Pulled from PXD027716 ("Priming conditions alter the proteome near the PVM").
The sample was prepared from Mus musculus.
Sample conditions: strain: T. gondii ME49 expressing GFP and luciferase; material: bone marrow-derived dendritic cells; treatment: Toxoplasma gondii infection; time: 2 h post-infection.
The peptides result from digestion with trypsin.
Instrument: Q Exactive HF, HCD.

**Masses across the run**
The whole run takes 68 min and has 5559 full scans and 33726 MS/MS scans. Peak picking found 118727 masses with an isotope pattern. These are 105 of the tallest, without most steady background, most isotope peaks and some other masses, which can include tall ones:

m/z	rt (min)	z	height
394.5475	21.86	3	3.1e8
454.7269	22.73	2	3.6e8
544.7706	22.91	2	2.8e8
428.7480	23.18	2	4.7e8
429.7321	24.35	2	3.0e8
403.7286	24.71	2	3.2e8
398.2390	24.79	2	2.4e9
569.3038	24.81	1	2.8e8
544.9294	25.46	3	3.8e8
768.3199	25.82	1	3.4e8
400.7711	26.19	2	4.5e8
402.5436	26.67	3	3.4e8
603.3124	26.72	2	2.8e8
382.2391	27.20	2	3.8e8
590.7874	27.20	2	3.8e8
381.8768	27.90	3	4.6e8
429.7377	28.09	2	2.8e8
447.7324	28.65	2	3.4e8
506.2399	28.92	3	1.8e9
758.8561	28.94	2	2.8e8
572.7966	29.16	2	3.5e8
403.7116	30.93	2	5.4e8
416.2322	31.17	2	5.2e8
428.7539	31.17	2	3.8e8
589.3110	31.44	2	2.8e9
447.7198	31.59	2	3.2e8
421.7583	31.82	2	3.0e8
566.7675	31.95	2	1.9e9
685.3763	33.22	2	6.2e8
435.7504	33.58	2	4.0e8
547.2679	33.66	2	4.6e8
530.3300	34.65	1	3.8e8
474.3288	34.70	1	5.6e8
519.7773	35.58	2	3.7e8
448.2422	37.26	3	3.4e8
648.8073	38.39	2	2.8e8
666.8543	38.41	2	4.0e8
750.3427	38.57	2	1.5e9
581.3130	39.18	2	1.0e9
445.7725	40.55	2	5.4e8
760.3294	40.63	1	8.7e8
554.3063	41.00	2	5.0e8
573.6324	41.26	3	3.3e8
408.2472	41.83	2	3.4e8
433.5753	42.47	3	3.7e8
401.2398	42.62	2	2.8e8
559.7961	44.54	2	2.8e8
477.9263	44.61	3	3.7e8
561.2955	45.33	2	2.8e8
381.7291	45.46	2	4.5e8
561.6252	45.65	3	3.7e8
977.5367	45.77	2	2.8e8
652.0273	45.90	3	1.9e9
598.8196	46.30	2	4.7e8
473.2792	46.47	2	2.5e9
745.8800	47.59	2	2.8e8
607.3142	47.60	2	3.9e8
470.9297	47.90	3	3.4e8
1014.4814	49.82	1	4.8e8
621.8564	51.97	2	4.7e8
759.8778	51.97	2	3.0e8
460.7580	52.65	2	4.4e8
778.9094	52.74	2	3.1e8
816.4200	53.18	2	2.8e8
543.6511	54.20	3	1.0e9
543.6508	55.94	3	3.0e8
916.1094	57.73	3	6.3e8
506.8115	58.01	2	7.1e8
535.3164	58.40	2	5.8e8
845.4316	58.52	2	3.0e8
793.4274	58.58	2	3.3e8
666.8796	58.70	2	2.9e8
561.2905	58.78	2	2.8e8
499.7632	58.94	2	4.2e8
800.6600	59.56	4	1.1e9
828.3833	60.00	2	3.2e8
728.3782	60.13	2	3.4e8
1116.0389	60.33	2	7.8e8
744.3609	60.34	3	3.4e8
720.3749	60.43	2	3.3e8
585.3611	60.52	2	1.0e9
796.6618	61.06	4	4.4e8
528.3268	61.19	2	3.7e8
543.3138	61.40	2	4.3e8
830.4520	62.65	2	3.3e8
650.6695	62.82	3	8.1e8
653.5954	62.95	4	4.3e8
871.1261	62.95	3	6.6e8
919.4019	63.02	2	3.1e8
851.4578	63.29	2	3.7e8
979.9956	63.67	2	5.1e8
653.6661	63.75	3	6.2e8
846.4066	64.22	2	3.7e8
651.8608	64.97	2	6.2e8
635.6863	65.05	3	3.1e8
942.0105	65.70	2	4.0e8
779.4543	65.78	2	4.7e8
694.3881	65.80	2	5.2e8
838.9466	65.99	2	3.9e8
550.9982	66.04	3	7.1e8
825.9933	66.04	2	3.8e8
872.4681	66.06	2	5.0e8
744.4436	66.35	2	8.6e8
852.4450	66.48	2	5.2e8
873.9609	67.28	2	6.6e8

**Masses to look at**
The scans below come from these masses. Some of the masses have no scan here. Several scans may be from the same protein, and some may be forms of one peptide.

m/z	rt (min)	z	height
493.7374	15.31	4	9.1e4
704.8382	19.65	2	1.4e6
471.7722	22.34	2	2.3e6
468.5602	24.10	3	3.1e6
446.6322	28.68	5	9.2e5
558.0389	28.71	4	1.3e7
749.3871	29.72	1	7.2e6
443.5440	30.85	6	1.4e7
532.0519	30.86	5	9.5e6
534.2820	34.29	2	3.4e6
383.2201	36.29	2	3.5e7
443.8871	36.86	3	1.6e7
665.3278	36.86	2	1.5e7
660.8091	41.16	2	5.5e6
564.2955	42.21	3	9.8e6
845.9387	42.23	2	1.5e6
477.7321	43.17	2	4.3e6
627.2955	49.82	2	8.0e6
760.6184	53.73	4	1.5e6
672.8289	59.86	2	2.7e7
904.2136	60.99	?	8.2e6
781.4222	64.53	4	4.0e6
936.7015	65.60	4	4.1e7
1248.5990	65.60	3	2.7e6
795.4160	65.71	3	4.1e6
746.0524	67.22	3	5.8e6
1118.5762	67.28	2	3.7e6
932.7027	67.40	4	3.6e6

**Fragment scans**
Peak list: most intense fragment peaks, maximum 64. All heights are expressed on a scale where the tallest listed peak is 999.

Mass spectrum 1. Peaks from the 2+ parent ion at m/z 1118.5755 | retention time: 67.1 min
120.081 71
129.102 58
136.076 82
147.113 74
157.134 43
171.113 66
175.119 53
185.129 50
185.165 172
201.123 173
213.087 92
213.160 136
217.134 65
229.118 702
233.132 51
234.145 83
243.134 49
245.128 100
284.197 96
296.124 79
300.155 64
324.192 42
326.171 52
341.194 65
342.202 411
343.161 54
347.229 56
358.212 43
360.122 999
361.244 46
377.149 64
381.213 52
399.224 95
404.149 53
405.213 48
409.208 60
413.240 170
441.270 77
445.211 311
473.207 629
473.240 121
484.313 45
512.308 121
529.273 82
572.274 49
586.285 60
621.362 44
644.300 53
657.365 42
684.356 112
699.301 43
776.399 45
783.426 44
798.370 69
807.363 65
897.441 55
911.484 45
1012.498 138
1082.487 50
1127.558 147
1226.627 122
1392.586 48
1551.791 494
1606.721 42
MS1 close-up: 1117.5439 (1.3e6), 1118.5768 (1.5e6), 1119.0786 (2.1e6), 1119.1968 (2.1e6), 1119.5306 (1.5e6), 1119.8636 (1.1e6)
Fragment matches:
| m/z | ion |
|---|---|
| 129.102 | y1-H2O |
| 136.076 | imm. Y |
| 147.113 | y1 |
| 185.165 | a2 |
| 213.160 | b2 |
| 234.145 | y2 |
| 326.171 | int. PEV |
| 347.229 | y3 |
| 360.122 | int. PDM[+15.9949] |
| 473.207 | int. PDM[+15.9949]I |
| 572.274 | b5 |
| 621.362 | b6-CH4SO |
| 684.356 | y6 |
| 699.301 | int. PDM[+15.9949]IPE |
| 776.399 | y14++ |
| 783.426 | y7 |
| 911.484 | y8 |
| 1012.498 | y18++ |
| 1127.558 | y10 |
| 1226.627 | y11 |
| 1551.791 | y14 |
Likeliest peptide: LVPDM[+15.9949]IPEVVSEQVSSYLSK
Confidence in the match: almost certain
From: Cytosolic non-specific dipeptidase (Cndp2, Q9D1A2)
Probable second peptide in the scan: VEIVAINDPFIDLNYM[+15.9949]VYM[+15.9949]FQYDSTHGK [z=3] - b2 229.118, y3 341.194, b3 342.202, b4 441.270, b5 512.308, y5 529.273, y6 644.300, y7 807.363, y9 1082.487, y11 1392.586

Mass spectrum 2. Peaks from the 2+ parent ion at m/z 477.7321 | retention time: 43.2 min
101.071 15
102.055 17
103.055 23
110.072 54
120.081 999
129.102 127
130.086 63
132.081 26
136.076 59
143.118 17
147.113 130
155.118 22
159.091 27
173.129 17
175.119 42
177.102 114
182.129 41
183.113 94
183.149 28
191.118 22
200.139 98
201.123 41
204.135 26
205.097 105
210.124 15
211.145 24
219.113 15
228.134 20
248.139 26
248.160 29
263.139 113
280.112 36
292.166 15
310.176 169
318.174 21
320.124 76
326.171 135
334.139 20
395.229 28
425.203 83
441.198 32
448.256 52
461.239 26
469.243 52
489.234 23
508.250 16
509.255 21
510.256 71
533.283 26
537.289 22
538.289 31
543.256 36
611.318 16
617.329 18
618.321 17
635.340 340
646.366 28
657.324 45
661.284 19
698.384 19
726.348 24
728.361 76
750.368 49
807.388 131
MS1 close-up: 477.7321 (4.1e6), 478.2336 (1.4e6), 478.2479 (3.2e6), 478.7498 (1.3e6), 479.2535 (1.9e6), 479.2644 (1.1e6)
Fragment matches:
| m/z | ion |
|---|---|
| 120.081 | imm. F |
| 129.102 | y1-H2O |
| 130.086 | y1-NH3 |
| 136.076 | imm. Y |
| 147.113 | y1 |
| 177.102 | a2 |
| 183.149 | int. PL-CO |
| 205.097 | b2 |
| 211.145 | int. PL |
| 292.166 | y2-H2O |
| 310.176 | y2 |
| 318.174 | y5++ |
| 320.124 | b3 |
| 326.171 | int. DPL |
| 425.203 | y3 |
| 441.198 | int. DPLD |
| 489.234 | int. PLDY |
| 538.289 | y4 |
| 617.329 | y5-H2O |
| 635.340 | y5 |
| 750.368 | y6 |
| 807.388 | y7 |
Likeliest peptide: FGDPLDYK
Confidence in the match: almost certain
From: Integrin alpha-M (Itgam, P05555)
Probable second peptide in the scan: QVAFDFTK [z=2] - b2 228.134, y2 248.160, y3 395.229, y4 510.256, y5 657.324, y6 728.361

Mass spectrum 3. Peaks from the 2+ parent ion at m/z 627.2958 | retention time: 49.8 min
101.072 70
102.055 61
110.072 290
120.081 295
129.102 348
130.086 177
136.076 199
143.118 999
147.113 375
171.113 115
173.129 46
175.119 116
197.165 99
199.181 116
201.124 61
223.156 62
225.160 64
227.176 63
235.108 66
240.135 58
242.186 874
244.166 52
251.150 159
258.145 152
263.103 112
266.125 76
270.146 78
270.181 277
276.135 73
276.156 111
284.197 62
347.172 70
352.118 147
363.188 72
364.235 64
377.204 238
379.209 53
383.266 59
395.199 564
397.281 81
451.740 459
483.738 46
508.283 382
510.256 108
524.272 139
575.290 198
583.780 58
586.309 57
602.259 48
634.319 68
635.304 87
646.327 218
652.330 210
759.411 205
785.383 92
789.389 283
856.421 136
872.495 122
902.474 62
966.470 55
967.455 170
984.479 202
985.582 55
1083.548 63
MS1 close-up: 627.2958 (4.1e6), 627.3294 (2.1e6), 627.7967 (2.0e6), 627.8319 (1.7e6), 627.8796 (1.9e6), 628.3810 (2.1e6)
Fragment matches: nothing assigned
Likeliest peptide: unidentified

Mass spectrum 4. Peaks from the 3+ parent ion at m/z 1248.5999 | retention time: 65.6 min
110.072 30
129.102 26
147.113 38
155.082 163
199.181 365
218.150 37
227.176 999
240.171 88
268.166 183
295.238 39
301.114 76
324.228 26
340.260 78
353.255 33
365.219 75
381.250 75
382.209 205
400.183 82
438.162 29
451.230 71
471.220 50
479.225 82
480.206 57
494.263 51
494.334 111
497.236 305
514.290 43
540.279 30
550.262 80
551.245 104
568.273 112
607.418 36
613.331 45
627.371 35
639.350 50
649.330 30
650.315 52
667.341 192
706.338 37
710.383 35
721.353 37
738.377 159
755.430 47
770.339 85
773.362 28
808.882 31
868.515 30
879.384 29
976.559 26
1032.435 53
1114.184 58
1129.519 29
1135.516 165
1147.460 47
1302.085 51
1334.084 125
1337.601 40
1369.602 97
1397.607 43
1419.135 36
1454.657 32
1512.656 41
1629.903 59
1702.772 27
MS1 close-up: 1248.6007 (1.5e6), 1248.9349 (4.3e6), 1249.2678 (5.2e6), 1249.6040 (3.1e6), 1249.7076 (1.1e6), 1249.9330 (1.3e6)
Fragment matches:
| m/z | ion |
|---|---|
| 110.072 | imm. H |
| 129.102 | y1-H2O |
| 147.113 | y1 |
| 155.082 | int. PG |
| 199.181 | a2 |
| 218.150 | y2 |
| 227.176 | b2 |
| 268.166 | int. IPG |
| 301.114 | int. NDA |
| 324.228 | int. LIP |
| 340.260 | b3 |
| 365.219 | y3 |
| 381.250 | int. LIPG |
| 382.209 | int. PGIN |
| 400.183 | int. GIND |
| 451.230 | int. EHAL |
| 494.263 | y4 |
| 494.334 | b5 |
| 497.236 | int. PGIND |
| 568.273 | int. PGINDA |
| 607.418 | b6 |
| 706.338 | y6-CH4SO |
| 770.339 | y6 |
| 1032.435 | y8 |
| 1135.516 | y30+++ |
| 1147.460 | y9 |
| 1302.085 | y22-CH4SO++ |
| 1334.084 | y22++ |
| 1337.601 | y23-CH4SO++ |
| 1369.602 | y23++ |
| 1397.607 | y11 |
| 1419.135 | y24++ |
| 1454.657 | y25++ |
| 1702.772 | y30++ |
Likeliest peptide: ILIPGINDAVAPVTDEEHALYDHIDFDM[+15.9949]EEFAK
Confidence in the match: almost certain
From: Cytosolic non-specific dipeptidase (Cndp2, Q9D1A2)

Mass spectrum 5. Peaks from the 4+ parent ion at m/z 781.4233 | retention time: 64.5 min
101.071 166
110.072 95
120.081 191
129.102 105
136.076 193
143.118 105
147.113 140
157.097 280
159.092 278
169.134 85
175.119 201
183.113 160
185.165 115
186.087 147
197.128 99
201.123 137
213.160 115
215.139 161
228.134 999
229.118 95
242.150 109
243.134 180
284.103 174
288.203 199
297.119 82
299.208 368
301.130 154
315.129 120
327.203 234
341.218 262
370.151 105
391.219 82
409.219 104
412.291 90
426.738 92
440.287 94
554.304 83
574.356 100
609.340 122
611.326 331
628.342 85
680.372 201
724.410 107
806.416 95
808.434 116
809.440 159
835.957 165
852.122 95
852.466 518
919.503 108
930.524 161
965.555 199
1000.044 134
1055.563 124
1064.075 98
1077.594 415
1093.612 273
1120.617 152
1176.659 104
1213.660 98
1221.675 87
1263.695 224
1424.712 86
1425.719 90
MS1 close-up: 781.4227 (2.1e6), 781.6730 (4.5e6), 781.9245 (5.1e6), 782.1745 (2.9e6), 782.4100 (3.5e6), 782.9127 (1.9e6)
Fragment matches:
| m/z | ion |
|---|---|
| 101.071 | imm. Q |
| 110.072 | imm. H |
| 129.102 | a2 |
| 157.097 | b2 |
| 175.119 | y1 |
| 185.165 | int. VL-CO |
| 186.087 | int. GQ |
| 197.128 | int. TL-H2O |
| 213.160 | int. VL |
| 215.139 | int. TL |
| 228.134 | b3 |
| 242.150 | int. QL |
| 243.134 | int. LE |
| 288.203 | y2 |
| 297.119 | int. EGQ-H2O |
| 299.208 | a4 |
| 315.129 | int. EGQ |
| 327.203 | b4 |
| 341.218 | int. GAVL |
| 391.219 | y7++ |
| 412.291 | a5 |
| 426.738 | y8++ |
| 440.287 | b5 |
| 554.304 | y4 |
| 611.326 | y5 |
| 724.410 | y6 |
| 835.957 | y16++ |
| 852.122 | y24+++ |
| 852.466 | y8 |
| 965.555 | y9 |
| 1000.044 | y19++ |
| 1055.563 | y20-NH3++ |
| 1064.075 | y20++ |
| 1093.612 | y11 |
| 1120.617 | y21++ |
| 1221.675 | y12 |
Likeliest peptide: VGAVLEEGQLQNTLHAQLQGALAGLGHEIR
Confidence in the match: almost certain
From: Protein unc-13 homolog D (Unc13d, B2RUP2)

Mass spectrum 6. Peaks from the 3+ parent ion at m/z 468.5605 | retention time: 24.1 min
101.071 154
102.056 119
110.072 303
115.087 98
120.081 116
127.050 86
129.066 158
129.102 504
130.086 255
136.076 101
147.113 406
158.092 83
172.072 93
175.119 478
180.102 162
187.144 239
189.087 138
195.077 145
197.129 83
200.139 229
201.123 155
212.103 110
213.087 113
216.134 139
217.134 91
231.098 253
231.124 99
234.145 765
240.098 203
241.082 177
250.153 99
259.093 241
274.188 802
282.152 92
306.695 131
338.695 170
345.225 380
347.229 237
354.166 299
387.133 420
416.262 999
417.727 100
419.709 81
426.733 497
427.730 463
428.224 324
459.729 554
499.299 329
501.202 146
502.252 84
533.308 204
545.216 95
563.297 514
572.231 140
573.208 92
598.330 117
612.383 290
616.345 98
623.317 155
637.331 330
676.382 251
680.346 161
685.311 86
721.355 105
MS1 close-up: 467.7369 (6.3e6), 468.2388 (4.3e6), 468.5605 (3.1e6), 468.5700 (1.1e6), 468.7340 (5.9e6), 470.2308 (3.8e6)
Fragment matches:
| m/z | ion |
|---|---|
| 101.071 | imm. Q |
| 110.072 | imm. H |
| 120.081 | imm. F |
| 158.092 | y1-NH3 |
| 172.072 | b2 |
| 175.119 | y1 |
| 274.188 | y2 |
| 502.252 | y9++ |
| 623.317 | y5 |
Likeliest peptide: GNTQATAHSFDVR
Confidence in the match: highly likely
From: Protein odr-4 homolog (Odr4, Q4PJX1)
Probable second peptide in the scan: EELM[+15.9949]AAVR [z=2] - b2 259.093, y3 345.225, y4 416.262, y5 563.297, y6 676.382

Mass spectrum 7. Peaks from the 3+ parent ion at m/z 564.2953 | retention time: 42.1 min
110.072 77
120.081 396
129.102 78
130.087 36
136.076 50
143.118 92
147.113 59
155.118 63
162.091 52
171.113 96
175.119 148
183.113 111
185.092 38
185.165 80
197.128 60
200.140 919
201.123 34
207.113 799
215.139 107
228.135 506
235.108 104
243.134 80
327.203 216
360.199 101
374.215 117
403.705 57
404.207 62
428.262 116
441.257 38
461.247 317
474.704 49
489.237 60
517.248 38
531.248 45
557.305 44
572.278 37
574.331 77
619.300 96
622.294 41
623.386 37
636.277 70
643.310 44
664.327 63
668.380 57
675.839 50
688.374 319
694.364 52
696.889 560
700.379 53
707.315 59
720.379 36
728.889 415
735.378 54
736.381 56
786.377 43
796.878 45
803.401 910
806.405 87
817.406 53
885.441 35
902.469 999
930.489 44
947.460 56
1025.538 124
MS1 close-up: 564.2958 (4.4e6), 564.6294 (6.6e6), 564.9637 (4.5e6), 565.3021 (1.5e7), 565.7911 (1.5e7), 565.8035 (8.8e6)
Fragment matches:
| m/z | ion |
|---|---|
| 120.081 | imm. F |
| 175.119 | y1 |
| 207.113 | a2 |
| 235.108 | b2 |
| 374.215 | y3 |
| 441.257 | int. GNLR |
| 489.237 | y4 |
| 572.278 | y5-CH4SO |
| 636.277 | y5 |
| 643.310 | int. PVLAM[+15.9949]D |
| 668.380 | y12-CH4SO++ |
| 696.889 | y13-CH4SO++ |
| 700.379 | y12++ |
| 707.315 | y6 |
| 720.379 | y13-NH3++ |
| 728.889 | y13++ |
Likeliest peptide: SFGNLRPVLAM[+15.9949]DAQR
Confidence in the match: almost certain
From: Integrin alpha-M (Itgam, P05555)

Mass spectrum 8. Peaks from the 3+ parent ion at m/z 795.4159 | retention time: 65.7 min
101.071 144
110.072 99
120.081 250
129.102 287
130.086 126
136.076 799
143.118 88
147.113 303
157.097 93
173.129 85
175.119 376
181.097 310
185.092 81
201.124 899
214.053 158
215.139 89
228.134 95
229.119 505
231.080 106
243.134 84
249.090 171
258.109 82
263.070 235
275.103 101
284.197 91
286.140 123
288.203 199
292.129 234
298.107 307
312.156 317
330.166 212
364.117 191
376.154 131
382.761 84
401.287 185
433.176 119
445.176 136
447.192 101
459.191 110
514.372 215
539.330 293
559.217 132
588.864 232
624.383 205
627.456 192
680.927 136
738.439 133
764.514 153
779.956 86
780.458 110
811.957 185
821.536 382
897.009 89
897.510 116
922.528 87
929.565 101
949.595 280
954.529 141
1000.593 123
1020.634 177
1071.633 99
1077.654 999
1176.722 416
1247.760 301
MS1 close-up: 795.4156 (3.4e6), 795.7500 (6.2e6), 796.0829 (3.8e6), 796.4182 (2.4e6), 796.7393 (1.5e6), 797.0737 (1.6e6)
Fragment matches:
| m/z | ion |
|---|---|
| 101.071 | imm. Q |
| 110.072 | imm. H |
| 129.102 | int. VG-CO |
| 157.097 | int. VG |
| 175.119 | y1 |
| 201.124 | a2 |
| 215.139 | int. LT |
| 228.134 | int. AVG |
| 229.119 | b2 |
| 231.080 | int. TM[+15.9949]-H2O |
| 249.090 | int. TM[+15.9949] |
| 263.070 | int. M[+15.9949]D |
| 284.197 | int. LAV |
| 286.140 | int. DGL |
| 288.203 | y2 |
| 312.156 | b3-H2O |
| 330.166 | b3 |
| 364.117 | int. TM[+15.9949]D |
| 376.154 | int. LM[+15.9949]D |
| 382.761 | y6++ |
| 401.287 | y3 |
| 433.176 | int. M[+15.9949]DGL |
| 447.192 | int. M[+15.9949]DLA |
| 459.191 | b4-H2O |
| 514.372 | y4 |
| 539.330 | y10++ |
| 588.864 | y11++ |
| 624.383 | y12++ |
| 627.456 | y5 |
| 680.927 | y13++ |
| 738.439 | y14++ |
| 764.514 | y6 |
| 779.956 | y15-CH4SO++ |
| 780.458 | y15-CH4SO++ isotope |
| 811.957 | y15++ |
| 821.536 | y7 |
| 897.009 | y17++ |
| 897.510 | y17++ isotope |
| 922.528 | y18-CH4SO++ |
| 949.595 | y8 |
| 954.529 | y18++ |
| 1020.634 | y9 |
| 1077.654 | y10 |
| 1176.722 | y11 |
| 1247.760 | y12 |
Likeliest peptide: DLTM[+15.9949]DGLM[+15.9949]DLAVGAQGHLLLLR
Confidence in the match: almost certain
From: Integrin alpha-M (Itgam, P05555)

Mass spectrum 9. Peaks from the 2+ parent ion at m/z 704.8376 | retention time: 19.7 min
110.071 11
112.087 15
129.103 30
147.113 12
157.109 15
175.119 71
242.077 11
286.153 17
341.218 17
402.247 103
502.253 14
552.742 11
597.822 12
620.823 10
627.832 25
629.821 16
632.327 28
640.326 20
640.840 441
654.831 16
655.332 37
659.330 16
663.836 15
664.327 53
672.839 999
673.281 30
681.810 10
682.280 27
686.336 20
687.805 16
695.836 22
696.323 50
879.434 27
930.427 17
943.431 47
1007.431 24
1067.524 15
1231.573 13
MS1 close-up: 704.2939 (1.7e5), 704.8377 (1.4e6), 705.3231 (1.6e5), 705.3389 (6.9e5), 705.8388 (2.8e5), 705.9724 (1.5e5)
Fragment matches:
| m/z | ion |
|---|---|
| 112.087 | imm. R-NH3 |
| 157.109 | y1-H2O |
| 175.119 | y1 |
| 286.153 | y2-NH3 |
| 402.247 | y3 |
| 672.839 | p-CH4SO++ |
| 695.836 | p-H2O++ |
| 696.323 | p-NH3++ |
| 943.431 | b9-CH4SO |
| 1007.431 | b9 |
Likeliest peptide: RM[+15.9949]M[+15.9949]EVAAADVQR
Confidence in the match: about even
From: Cytosolic non-specific dipeptidase (Cndp2, Q9D1A2), if the peptide is right

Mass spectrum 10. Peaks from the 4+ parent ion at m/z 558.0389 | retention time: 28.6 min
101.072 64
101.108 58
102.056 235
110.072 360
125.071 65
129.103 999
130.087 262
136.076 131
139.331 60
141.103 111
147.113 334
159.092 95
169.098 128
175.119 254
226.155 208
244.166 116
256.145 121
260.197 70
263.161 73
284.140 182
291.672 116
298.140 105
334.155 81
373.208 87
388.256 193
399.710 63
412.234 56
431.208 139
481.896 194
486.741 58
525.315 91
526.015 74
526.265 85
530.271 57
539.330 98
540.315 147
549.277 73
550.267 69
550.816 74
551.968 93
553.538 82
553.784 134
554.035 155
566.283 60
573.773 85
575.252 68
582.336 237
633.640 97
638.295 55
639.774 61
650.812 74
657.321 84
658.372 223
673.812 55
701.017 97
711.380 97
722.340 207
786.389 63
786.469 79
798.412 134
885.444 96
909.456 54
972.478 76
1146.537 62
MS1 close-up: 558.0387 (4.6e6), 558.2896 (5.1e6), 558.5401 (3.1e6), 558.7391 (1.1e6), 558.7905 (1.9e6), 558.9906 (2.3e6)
Fragment matches:
| m/z | ion |
|---|---|
| 101.108 | a1 |
| 102.056 | imm. E |
| 110.072 | imm. H |
| 129.103 | y1-H2O |
| 130.087 | y1-NH3 |
| 141.103 | int. PA-CO |
| 147.113 | y1 |
| 159.092 | imm. W |
| 169.098 | int. PA |
| 226.155 | b2 |
| 256.145 | int. PW-CO |
| 260.197 | y2 |
| 263.161 | y5++ |
| 284.140 | int. PW |
| 291.672 | y6++ |
| 298.140 | int. PAE |
| 334.155 | int. WF |
| 388.256 | y4 |
| 399.710 | y8++ |
| 412.234 | b3 |
| 431.208 | int. PWF |
| 481.896 | y15+++ |
| 486.741 | y10++ |
| 525.315 | y5 |
| 526.015 | y20++++ |
| 526.265 | y20++++ isotope |
| 553.538 | p-H2O++++ |
| 553.784 | p-NH3++++ |
| 554.035 | p-NH3++++ isotope |
| 573.773 | y12++ |
| 582.336 | y6 |
| 633.640 | b18+++ |
| 638.295 | y13++ |
| 657.321 | b19+++ |
| 658.372 | b5 |
| 673.812 | y14++ |
| 701.017 | y20+++ |
| 711.380 | y7 |
| 722.340 | y15++ |
| 786.389 | y16++ |
| 786.469 | b6 |
| 798.412 | y8 |
| 885.444 | y9 |
| 909.456 | y18++ |
| 972.478 | y10 |
| 1146.537 | y12 |
Likeliest peptide: KPWFVKPAESSSSSEGHGALK
Confidence in the match: almost certain
From: Integrin alpha-M (Itgam, P05555)

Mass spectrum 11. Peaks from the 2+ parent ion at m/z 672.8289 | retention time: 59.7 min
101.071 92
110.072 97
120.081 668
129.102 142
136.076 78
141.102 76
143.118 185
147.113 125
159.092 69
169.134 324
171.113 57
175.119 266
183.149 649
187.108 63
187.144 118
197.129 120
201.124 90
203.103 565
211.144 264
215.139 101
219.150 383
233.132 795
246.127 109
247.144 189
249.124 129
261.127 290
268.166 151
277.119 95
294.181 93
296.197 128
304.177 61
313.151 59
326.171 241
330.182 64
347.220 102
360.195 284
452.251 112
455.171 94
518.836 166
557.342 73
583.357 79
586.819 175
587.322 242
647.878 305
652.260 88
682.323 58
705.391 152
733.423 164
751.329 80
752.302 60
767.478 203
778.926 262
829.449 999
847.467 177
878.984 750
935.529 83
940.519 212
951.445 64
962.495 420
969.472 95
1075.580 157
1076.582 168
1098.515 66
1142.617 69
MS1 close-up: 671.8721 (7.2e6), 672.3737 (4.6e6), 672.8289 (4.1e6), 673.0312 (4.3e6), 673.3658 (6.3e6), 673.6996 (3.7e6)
Fragment matches:
| m/z | ion |
|---|---|
| 101.071 | imm. Q |
| 120.081 | imm. F |
| 129.102 | y1-H2O |
| 147.113 | y1 |
| 249.124 | a2 |
| 277.119 | b2 |
| 294.181 | y2 |
| 682.323 | y5 |
| 969.472 | y8 |
Likeliest peptide: EFVSTVMEQFK
Confidence in the match: highly likely
From: Integrin alpha-M (Itgam, P05555)
Probable second peptide in the scan: GLPLDGGPALSAFK [z=2] - b2 171.113, b3 268.166, y4 452.251, y7 733.423, y9 847.467, y10 962.495, y11 1075.580

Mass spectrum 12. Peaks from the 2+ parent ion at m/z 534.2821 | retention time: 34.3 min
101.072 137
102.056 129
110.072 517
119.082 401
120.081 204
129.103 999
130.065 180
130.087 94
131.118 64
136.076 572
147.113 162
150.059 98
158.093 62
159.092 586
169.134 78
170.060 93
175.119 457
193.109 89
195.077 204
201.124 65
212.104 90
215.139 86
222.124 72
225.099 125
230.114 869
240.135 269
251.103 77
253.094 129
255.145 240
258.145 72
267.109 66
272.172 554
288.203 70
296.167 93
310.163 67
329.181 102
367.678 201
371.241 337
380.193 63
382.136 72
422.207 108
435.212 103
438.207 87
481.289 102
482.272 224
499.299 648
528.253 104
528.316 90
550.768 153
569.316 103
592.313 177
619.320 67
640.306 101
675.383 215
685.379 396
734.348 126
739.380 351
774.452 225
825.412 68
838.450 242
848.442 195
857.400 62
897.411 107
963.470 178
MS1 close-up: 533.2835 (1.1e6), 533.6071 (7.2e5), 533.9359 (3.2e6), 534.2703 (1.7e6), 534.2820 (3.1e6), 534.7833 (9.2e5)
Fragment matches:
| m/z | ion |
|---|---|
| 101.072 | imm. Q |
| 120.081 | imm. F |
| 129.103 | y1-H2O |
| 130.087 | y1-NH3 |
| 147.113 | y1 |
| 212.104 | b2-H2O |
| 230.114 | b2 |
| 258.145 | y2-NH3 |
| 329.181 | b3 |
| 422.207 | y3 |
| 528.316 | y5-CH4SO |
| 592.313 | y5 |
| 675.383 | y6-CH4SO |
| 739.380 | y6 |
| 774.452 | y7-CH4SO |
| 838.450 | y7 |
Likeliest peptide: TQVFGLM[+15.9949]QK
Confidence in the match: almost certain
From: Integrin alpha-M (Itgam, P05555)
Probable second peptide in the scan: EKIEHDYWQVPR [z=3] - y1 175.119, y2 272.172, y3 371.241, y4 499.299, y5 685.379, y6 848.442, y7 963.470

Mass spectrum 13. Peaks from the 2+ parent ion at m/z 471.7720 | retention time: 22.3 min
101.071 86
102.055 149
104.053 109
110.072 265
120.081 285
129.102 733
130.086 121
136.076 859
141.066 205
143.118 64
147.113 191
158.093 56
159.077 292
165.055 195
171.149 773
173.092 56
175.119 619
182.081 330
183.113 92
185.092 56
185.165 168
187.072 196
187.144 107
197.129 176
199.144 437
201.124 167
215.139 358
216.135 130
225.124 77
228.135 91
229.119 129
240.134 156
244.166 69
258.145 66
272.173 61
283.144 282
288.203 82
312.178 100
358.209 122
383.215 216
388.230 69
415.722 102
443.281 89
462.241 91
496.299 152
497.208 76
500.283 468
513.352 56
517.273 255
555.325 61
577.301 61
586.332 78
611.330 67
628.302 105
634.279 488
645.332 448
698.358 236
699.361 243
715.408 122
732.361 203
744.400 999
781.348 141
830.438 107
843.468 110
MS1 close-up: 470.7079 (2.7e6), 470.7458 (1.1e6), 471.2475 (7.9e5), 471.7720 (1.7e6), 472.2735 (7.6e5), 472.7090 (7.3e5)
Fragment matches:
| m/z | ion |
|---|---|
| 101.071 | imm. Q |
| 102.055 | imm. E |
| 158.093 | y1-NH3 |
| 171.149 | a2 |
| 175.119 | y1 |
| 199.144 | b2 |
| 388.230 | y3 |
| 517.273 | y4 |
| 628.302 | y5-NH3 |
| 645.332 | y5 |
| 744.400 | y6 |
| 843.468 | y7 |
Likeliest peptide: VVVQENVR
Confidence in the match: almost certain
From: Purine nucleoside phosphorylase LACC1 (Lacc1, Q8BZT9)
Probable second peptide in the scan: ELSDIAHR [z=2] - y2 312.178, y3 383.215, y4 496.299, y5 611.330, y6 698.358

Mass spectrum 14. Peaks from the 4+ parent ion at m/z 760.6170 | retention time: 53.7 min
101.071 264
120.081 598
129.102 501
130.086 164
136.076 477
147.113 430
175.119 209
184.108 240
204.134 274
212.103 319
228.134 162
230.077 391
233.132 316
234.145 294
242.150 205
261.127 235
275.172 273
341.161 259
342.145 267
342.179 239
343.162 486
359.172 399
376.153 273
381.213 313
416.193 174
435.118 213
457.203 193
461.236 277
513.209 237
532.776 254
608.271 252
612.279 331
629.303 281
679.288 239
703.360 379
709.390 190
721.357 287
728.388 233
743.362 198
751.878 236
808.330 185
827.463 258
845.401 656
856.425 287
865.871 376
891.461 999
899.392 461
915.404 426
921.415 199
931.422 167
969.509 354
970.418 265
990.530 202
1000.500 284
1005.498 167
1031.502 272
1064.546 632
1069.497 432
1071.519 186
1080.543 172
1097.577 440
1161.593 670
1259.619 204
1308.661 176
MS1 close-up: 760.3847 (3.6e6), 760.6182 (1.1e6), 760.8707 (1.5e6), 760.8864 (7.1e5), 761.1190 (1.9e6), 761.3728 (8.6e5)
Fragment matches:
| m/z | ion |
|---|---|
| 101.071 | imm. Q |
| 120.081 | imm. F |
| 129.102 | y1-H2O |
| 130.086 | y1-NH3 |
| 147.113 | y1 |
| 234.145 | y2 |
| 342.145 | b3-H2O |
| 343.162 | int. DQV |
| 381.213 | y3 |
| 709.390 | y6 |
| 856.425 | y7 |
| 865.871 | b15++ |
| 915.404 | b16++ |
| 969.509 | y8 |
| 1080.543 | y9-NH3 |
| 1097.577 | y9 |
Likeliest peptide: LMDHVGTEPSM[+31.9898]KEDQVIQLM[+15.9949]NTIFSK
Confidence in the match: less likely
Competing matches: LM[+31.9898]DHVGTEPSMKEDQVIQLM[+15.9949]NTIFSK, less likely
The fragments leave the site open.
From: Dolichyl-diphosphooligosaccharide--protein glycosyltransferase subunit 2 (Rpn2, Q9DBG6), if the peptide is right

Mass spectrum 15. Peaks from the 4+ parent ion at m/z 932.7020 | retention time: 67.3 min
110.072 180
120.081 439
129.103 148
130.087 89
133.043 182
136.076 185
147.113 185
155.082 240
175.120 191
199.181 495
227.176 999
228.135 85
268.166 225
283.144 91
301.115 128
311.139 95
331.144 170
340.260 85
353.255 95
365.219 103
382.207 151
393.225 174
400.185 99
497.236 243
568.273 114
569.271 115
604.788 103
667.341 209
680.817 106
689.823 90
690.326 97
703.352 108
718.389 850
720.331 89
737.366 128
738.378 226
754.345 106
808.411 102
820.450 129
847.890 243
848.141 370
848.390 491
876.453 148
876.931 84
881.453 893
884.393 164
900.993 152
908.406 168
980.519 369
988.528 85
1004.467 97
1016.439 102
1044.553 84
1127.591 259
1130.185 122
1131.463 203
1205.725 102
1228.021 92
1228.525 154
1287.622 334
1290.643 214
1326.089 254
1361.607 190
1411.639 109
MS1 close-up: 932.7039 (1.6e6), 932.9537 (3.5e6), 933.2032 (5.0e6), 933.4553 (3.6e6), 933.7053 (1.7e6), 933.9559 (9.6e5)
Compared with scan 4, this peptide measures about 16.00 Da lighter. The peaks in common include that scan's b2, b3, y1 and y3. Moved by the same mass, divided by the ion's charge: scan 4's y6 to 754.345, y8 to 1016.439, y9 to 1131.463, y22++ to 1326.089, y23++ to 1361.607.
Fragment matches:
| m/z | ion |
|---|---|
| 110.072 | imm. H |
| 120.081 | imm. F |
| 129.103 | y1-H2O |
| 130.087 | y1-NH3 |
| 136.076 | imm. Y |
| 147.113 | y1 |
| 199.181 | a2 |
| 227.176 | b2 |
| 268.166 | int. IPG |
| 301.115 | int. NDA |
| 340.260 | b3 |
| 365.219 | y3 |
| 382.207 | int. PGIN |
| 400.185 | int. GIND |
| 497.236 | int. PGIND |
| 568.273 | int. PGINDA |
| 754.345 | y6 |
| 847.890 | y30++++ |
| 848.141 | y30++++ isotope |
| 848.390 | y30++++ 2nd isotope |
| 884.393 | y22+++ |
| 1016.439 | y8 |
| 1130.185 | y30+++ |
| 1131.463 | y9 |
| 1228.021 | y20++ |
| 1228.525 | y20++ isotope |
| 1290.643 | b24-NH3++ |
| 1326.089 | y22++ |
| 1361.607 | y23++ |
Likeliest peptide: ILIPGINDAVAPVTDEEHALYDHIDFDMEEFAK
Confidence in the match: highly likely
From: Cytosolic non-specific dipeptidase (Cndp2, Q9D1A2)
Probable second peptide in the scan: YFAGNLASGGAAGATSLC[+57.0215]FVYPLDFAR [z=3] - y1 175.120, b2 311.139, y3 393.225, y6 718.389, b7 737.366, y7 881.453, y8 980.519, y9 1127.591, y10 1287.622

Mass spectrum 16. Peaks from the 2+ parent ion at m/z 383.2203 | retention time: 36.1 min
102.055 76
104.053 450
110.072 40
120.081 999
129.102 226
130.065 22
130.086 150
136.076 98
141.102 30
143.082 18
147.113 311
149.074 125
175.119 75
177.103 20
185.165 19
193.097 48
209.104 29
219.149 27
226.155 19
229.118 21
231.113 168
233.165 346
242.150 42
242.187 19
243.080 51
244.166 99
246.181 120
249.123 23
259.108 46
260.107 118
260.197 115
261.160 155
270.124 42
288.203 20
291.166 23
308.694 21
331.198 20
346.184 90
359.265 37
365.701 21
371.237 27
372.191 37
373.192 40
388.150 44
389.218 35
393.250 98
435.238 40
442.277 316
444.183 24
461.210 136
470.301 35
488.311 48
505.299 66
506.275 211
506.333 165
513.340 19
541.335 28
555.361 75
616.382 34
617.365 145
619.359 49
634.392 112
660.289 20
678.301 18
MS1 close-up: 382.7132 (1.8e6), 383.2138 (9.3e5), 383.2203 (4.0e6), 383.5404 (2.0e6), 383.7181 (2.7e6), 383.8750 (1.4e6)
Fragment matches: nothing assigned
Likeliest peptide: no reliable match

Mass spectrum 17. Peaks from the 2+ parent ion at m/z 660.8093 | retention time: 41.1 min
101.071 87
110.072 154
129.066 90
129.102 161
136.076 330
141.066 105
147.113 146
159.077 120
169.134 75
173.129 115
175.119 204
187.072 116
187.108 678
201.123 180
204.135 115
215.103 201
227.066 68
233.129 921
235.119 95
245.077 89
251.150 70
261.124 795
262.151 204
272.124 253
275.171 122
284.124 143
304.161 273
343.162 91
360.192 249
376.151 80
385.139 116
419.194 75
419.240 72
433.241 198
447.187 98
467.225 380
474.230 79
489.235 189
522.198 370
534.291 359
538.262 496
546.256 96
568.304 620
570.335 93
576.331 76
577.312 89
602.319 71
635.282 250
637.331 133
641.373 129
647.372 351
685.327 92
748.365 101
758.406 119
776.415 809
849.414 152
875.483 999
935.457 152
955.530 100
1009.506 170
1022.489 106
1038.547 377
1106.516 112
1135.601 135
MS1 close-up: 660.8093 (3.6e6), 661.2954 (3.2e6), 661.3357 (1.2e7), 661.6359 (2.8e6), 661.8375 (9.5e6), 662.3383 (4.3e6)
Fragment matches:
| m/z | ion |
|---|---|
| 110.072 | imm. H |
| 129.102 | y1-H2O |
| 147.113 | y1 |
| 187.108 | a2 |
| 215.103 | b2 |
| 272.124 | b3 |
| 343.162 | b4 |
| 385.139 | y3 |
| 522.198 | y4 |
| 635.282 | y5 |
| 748.365 | y6 |
| 849.414 | y7 |
| 1106.516 | y10 |
Likeliest peptide: DVGAETLLHSC[+47.9847]K
Confidence in the match: highly likely
From: Cytosolic non-specific dipeptidase (Cndp2, Q9D1A2)

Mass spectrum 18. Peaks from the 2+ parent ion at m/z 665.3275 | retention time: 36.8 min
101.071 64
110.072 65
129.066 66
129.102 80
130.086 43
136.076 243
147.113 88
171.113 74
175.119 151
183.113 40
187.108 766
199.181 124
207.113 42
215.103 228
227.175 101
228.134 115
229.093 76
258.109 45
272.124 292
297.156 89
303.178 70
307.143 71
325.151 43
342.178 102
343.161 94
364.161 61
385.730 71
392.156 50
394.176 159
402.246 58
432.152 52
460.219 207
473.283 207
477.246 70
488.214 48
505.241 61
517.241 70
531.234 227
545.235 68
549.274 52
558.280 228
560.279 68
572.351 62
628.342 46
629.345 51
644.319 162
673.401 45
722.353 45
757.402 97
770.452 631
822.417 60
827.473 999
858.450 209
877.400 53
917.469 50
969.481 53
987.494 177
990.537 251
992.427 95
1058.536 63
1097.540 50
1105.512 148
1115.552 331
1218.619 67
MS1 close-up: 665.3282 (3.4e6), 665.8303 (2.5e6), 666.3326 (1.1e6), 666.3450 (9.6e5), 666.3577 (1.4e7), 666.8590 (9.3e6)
Against scan 17, this peptide measures about 9.04 Da heavier. Recurring here: scan 17's b2, b3, b4 and y1. Shifted by that mass: that scan's y3 to 394.176, y4 to 531.234, y5 to 644.319, y6 to 757.402, y7 to 858.450.
Fragment matches:
| m/z | ion |
|---|---|
| 101.071 | int. GA-CO |
| 110.072 | imm. H |
| 129.066 | int. GA |
| 129.102 | y1-H2O |
| 130.086 | y1-NH3 |
| 147.113 | y1 |
| 187.108 | a2 |
| 199.181 | int. LL-CO |
| 215.103 | b2 |
| 227.175 | int. LL |
| 228.134 | int. VGA |
| 258.109 | int. GAE |
| 272.124 | b3 |
| 307.143 | y2 |
| 325.151 | b4-H2O |
| 343.161 | b4 |
| 394.176 | y3 |
| 531.234 | y4 |
| 549.274 | y10-H2O++ |
| 558.280 | y10++ |
| 644.319 | y5 |
| 757.402 | y6 |
| 858.450 | y7 |
| 969.481 | y8-H2O |
| 987.494 | y8 |
| 1058.536 | y9 |
| 1097.540 | y10-H2O |
| 1115.552 | y10 |
Likeliest peptide: DVGAETLLHSC[+57.0215]K
Confidence in the match: almost certain
From: Cytosolic non-specific dipeptidase (Cndp2, Q9D1A2)

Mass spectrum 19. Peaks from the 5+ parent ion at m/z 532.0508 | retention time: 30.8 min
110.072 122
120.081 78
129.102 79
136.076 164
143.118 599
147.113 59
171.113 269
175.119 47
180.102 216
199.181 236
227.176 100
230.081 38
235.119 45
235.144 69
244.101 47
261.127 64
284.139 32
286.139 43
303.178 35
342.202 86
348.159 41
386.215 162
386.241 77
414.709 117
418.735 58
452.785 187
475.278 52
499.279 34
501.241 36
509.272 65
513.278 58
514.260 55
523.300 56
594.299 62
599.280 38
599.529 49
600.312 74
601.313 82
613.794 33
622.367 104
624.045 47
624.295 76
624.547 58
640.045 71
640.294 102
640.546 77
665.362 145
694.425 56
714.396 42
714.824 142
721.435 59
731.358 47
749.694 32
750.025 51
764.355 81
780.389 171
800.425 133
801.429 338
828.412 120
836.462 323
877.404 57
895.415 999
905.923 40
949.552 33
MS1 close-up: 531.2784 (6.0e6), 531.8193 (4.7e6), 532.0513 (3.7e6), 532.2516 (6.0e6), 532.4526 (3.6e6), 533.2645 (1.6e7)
Fragment matches:
| m/z | ion |
|---|---|
| 110.072 | imm. H |
| 120.081 | imm. F |
| 136.076 | imm. Y |
| 175.119 | y1 |
| 235.144 | a2 |
| 303.178 | y3 |
| 414.709 | y7++ |
| 594.299 | y5 |
| 613.794 | y10++ |
| 714.824 | y12++ |
| 731.358 | y6 |
| 749.694 | y20+++ |
| 750.025 | y20+++ isotope |
| 764.355 | y13++ |
| 828.412 | y7 |
| 905.923 | y15++ |
Likeliest peptide: VYM[+15.9949]GHGGKPWVSDFNHPHYQAGR
Confidence in the match: highly likely
From: Cytosolic non-specific dipeptidase (Cndp2, Q9D1A2)
Probable second peptide in the scan: IM[+15.9949]SIVDPNR [z=2] - b2 261.127, b3 348.159, y3 386.215, y4 501.241, y5 600.312, y7 800.425

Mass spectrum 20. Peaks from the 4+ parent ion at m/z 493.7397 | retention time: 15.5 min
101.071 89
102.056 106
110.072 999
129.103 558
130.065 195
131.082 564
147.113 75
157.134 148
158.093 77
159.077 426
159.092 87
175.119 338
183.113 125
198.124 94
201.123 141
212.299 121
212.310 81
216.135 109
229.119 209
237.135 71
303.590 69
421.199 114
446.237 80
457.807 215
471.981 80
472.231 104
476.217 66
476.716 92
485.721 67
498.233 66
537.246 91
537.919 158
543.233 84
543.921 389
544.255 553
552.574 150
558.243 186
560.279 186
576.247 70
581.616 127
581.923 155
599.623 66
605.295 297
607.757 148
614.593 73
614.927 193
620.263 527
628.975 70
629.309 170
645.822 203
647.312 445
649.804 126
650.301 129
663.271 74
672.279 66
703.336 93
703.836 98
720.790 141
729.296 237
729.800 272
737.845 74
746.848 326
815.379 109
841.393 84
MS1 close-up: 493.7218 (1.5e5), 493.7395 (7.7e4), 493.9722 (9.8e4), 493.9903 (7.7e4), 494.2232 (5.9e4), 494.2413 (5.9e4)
Fragment matches:
| m/z | ion |
|---|---|
| 101.071 | imm. Q |
| 102.056 | imm. E |
| 110.072 | imm. H |
| 131.082 | a2 |
| 158.093 | y1-NH3 |
| 159.077 | b2 |
| 175.119 | y1 |
| 471.981 | y16++++ |
| 472.231 | y16++++ isotope |
| 498.233 | y12+++ |
| 543.921 | y13+++ |
| 544.255 | y13+++ isotope |
| 581.616 | y14+++ |
| 605.295 | y15+++ |
| 628.975 | y16+++ |
| 645.822 | y10++ |
| 703.336 | y11++ |
| 703.836 | y11++ isotope |
| 737.845 | y12-H2O++ |
| 746.848 | y12++ |
| 815.379 | y13++ |
Likeliest peptide: SAALHSDHAERDQEIHR
Confidence in the match: almost certain
From: Liprin-beta-2 (Ppfibp2, O35711)
Probable second peptide in the scan: IDASKNEEDEGHSNSSPR [z=4] - b2 229.119, y4 446.237, y5 560.279, y6 647.312, y8 841.393

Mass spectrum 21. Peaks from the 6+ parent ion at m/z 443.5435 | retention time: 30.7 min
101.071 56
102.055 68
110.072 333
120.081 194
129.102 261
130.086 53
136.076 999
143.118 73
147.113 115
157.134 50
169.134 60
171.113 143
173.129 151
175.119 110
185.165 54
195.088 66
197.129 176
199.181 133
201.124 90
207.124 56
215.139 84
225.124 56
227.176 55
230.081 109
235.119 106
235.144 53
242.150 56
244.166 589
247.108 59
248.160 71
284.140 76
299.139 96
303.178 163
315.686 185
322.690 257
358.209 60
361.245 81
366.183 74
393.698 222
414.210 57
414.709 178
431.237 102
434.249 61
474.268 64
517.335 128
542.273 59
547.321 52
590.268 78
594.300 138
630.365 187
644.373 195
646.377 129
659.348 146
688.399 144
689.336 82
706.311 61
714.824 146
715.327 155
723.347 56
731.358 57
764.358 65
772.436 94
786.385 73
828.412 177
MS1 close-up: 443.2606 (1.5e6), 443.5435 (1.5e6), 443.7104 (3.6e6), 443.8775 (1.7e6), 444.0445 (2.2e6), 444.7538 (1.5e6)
The same neutral mass as scan 19, at another charge and at about the same time. Shared peaks include scan 19's y1, y3, y5, y6, y7, y7++, y12++ and y13++.
Fragment matches:
| m/z | ion |
|---|---|
| 101.071 | imm. Q |
| 110.072 | imm. H |
| 120.081 | imm. F |
| 136.076 | imm. Y |
| 175.119 | y1 |
| 235.144 | a2 |
| 303.178 | y3 |
| 366.183 | y6++ |
| 414.210 | y4-NH3 |
| 414.709 | y7++ |
| 431.237 | y4 |
| 594.300 | y5 |
| 706.311 | y12-NH3++ |
| 714.824 | y12++ |
| 715.327 | y12++ isotope |
| 731.358 | y6 |
| 764.358 | y13++ |
| 828.412 | y7 |
Likeliest peptide: VYM[+15.9949]GHGGKPWVSDFNHPHYQAGR
Confidence in the match: highly likely
From: Cytosolic non-specific dipeptidase (Cndp2, Q9D1A2)
Probable second peptide in the scan: LGAPALTSR [z=2] - b2 171.113, b3 242.150, y5 547.321, y6 644.373, y8 772.436

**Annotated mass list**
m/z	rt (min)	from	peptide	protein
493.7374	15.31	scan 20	SAALHSDHAERDQEIHR	Ppfibp2
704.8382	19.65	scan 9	RM[+15.9949]M[+15.9949]EVAAADVQR (uncertain)	Cndp2, if the peptide is right
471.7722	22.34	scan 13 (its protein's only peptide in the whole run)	VVVQENVR	Lacc1 (rests on one peptide)
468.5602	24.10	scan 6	GNTQATAHSFDVR	Odr4
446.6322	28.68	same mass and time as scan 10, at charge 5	KPWFVKPAESSSSSEGHGALK	Itgam
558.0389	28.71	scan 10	KPWFVKPAESSSSSEGHGALK	Itgam
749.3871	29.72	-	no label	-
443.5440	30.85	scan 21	VYM[+15.9949]GHGGKPWVSDFNHPHYQAGR	Cndp2
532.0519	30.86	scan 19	VYM[+15.9949]GHGGKPWVSDFNHPHYQAGR	Cndp2
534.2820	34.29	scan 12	TQVFGLM[+15.9949]QK	Itgam
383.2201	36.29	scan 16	no label	-
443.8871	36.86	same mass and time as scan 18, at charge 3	DVGAETLLHSC[+57.0215]K	Cndp2
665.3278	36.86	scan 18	DVGAETLLHSC[+57.0215]K	Cndp2
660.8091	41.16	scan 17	DVGAETLLHSC[+47.9847]K	Cndp2
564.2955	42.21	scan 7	SFGNLRPVLAM[+15.9949]DAQR	Itgam
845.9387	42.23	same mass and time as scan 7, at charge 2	SFGNLRPVLAM[+15.9949]DAQR	Itgam
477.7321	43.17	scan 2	FGDPLDYK	Itgam
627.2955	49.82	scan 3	no label	-
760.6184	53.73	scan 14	LMDHVGTEPSM[+31.9898]KEDQVIQLM[+15.9949]NTIFSK (only a guess)	Rpn2, if the peptide is right
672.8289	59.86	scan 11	EFVSTVMEQFK	Itgam
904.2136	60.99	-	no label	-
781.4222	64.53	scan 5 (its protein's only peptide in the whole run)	VGAVLEEGQLQNTLHAQLQGALAGLGHEIR	Unc13d (rests on one peptide)
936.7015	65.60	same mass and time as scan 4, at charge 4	ILIPGINDAVAPVTDEEHALYDHIDFDM[+15.9949]EEFAK	Cndp2
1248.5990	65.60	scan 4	ILIPGINDAVAPVTDEEHALYDHIDFDM[+15.9949]EEFAK	Cndp2
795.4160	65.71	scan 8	DLTM[+15.9949]DGLM[+15.9949]DLAVGAQGHLLLLR	Itgam
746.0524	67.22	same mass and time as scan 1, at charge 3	LVPDM[+15.9949]IPEVVSEQVSSYLSK	Cndp2
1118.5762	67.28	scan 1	LVPDM[+15.9949]IPEVVSEQVSSYLSK	Cndp2
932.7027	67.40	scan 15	ILIPGINDAVAPVTDEEHALYDHIDFDMEEFAK	Cndp2

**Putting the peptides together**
- Scans 1, 4, 15, 17, 18, 19 and 21: 4 peptides of Cytosolic non-specific dipeptidase (Cndp2, Q9D1A2). These scans cover residues 257-301, 344-363 and 376-398 of its 475 residues. Scan 9 may belong here too.
- Scans 2, 7, 8, 10, 11 and 12: 6 peptides of Integrin alpha-M (Itgam, P05555). These scans cover residues 171-181, 262-269, 592-613, 702-710, 744-758 and 841-861 of its 1153 residues.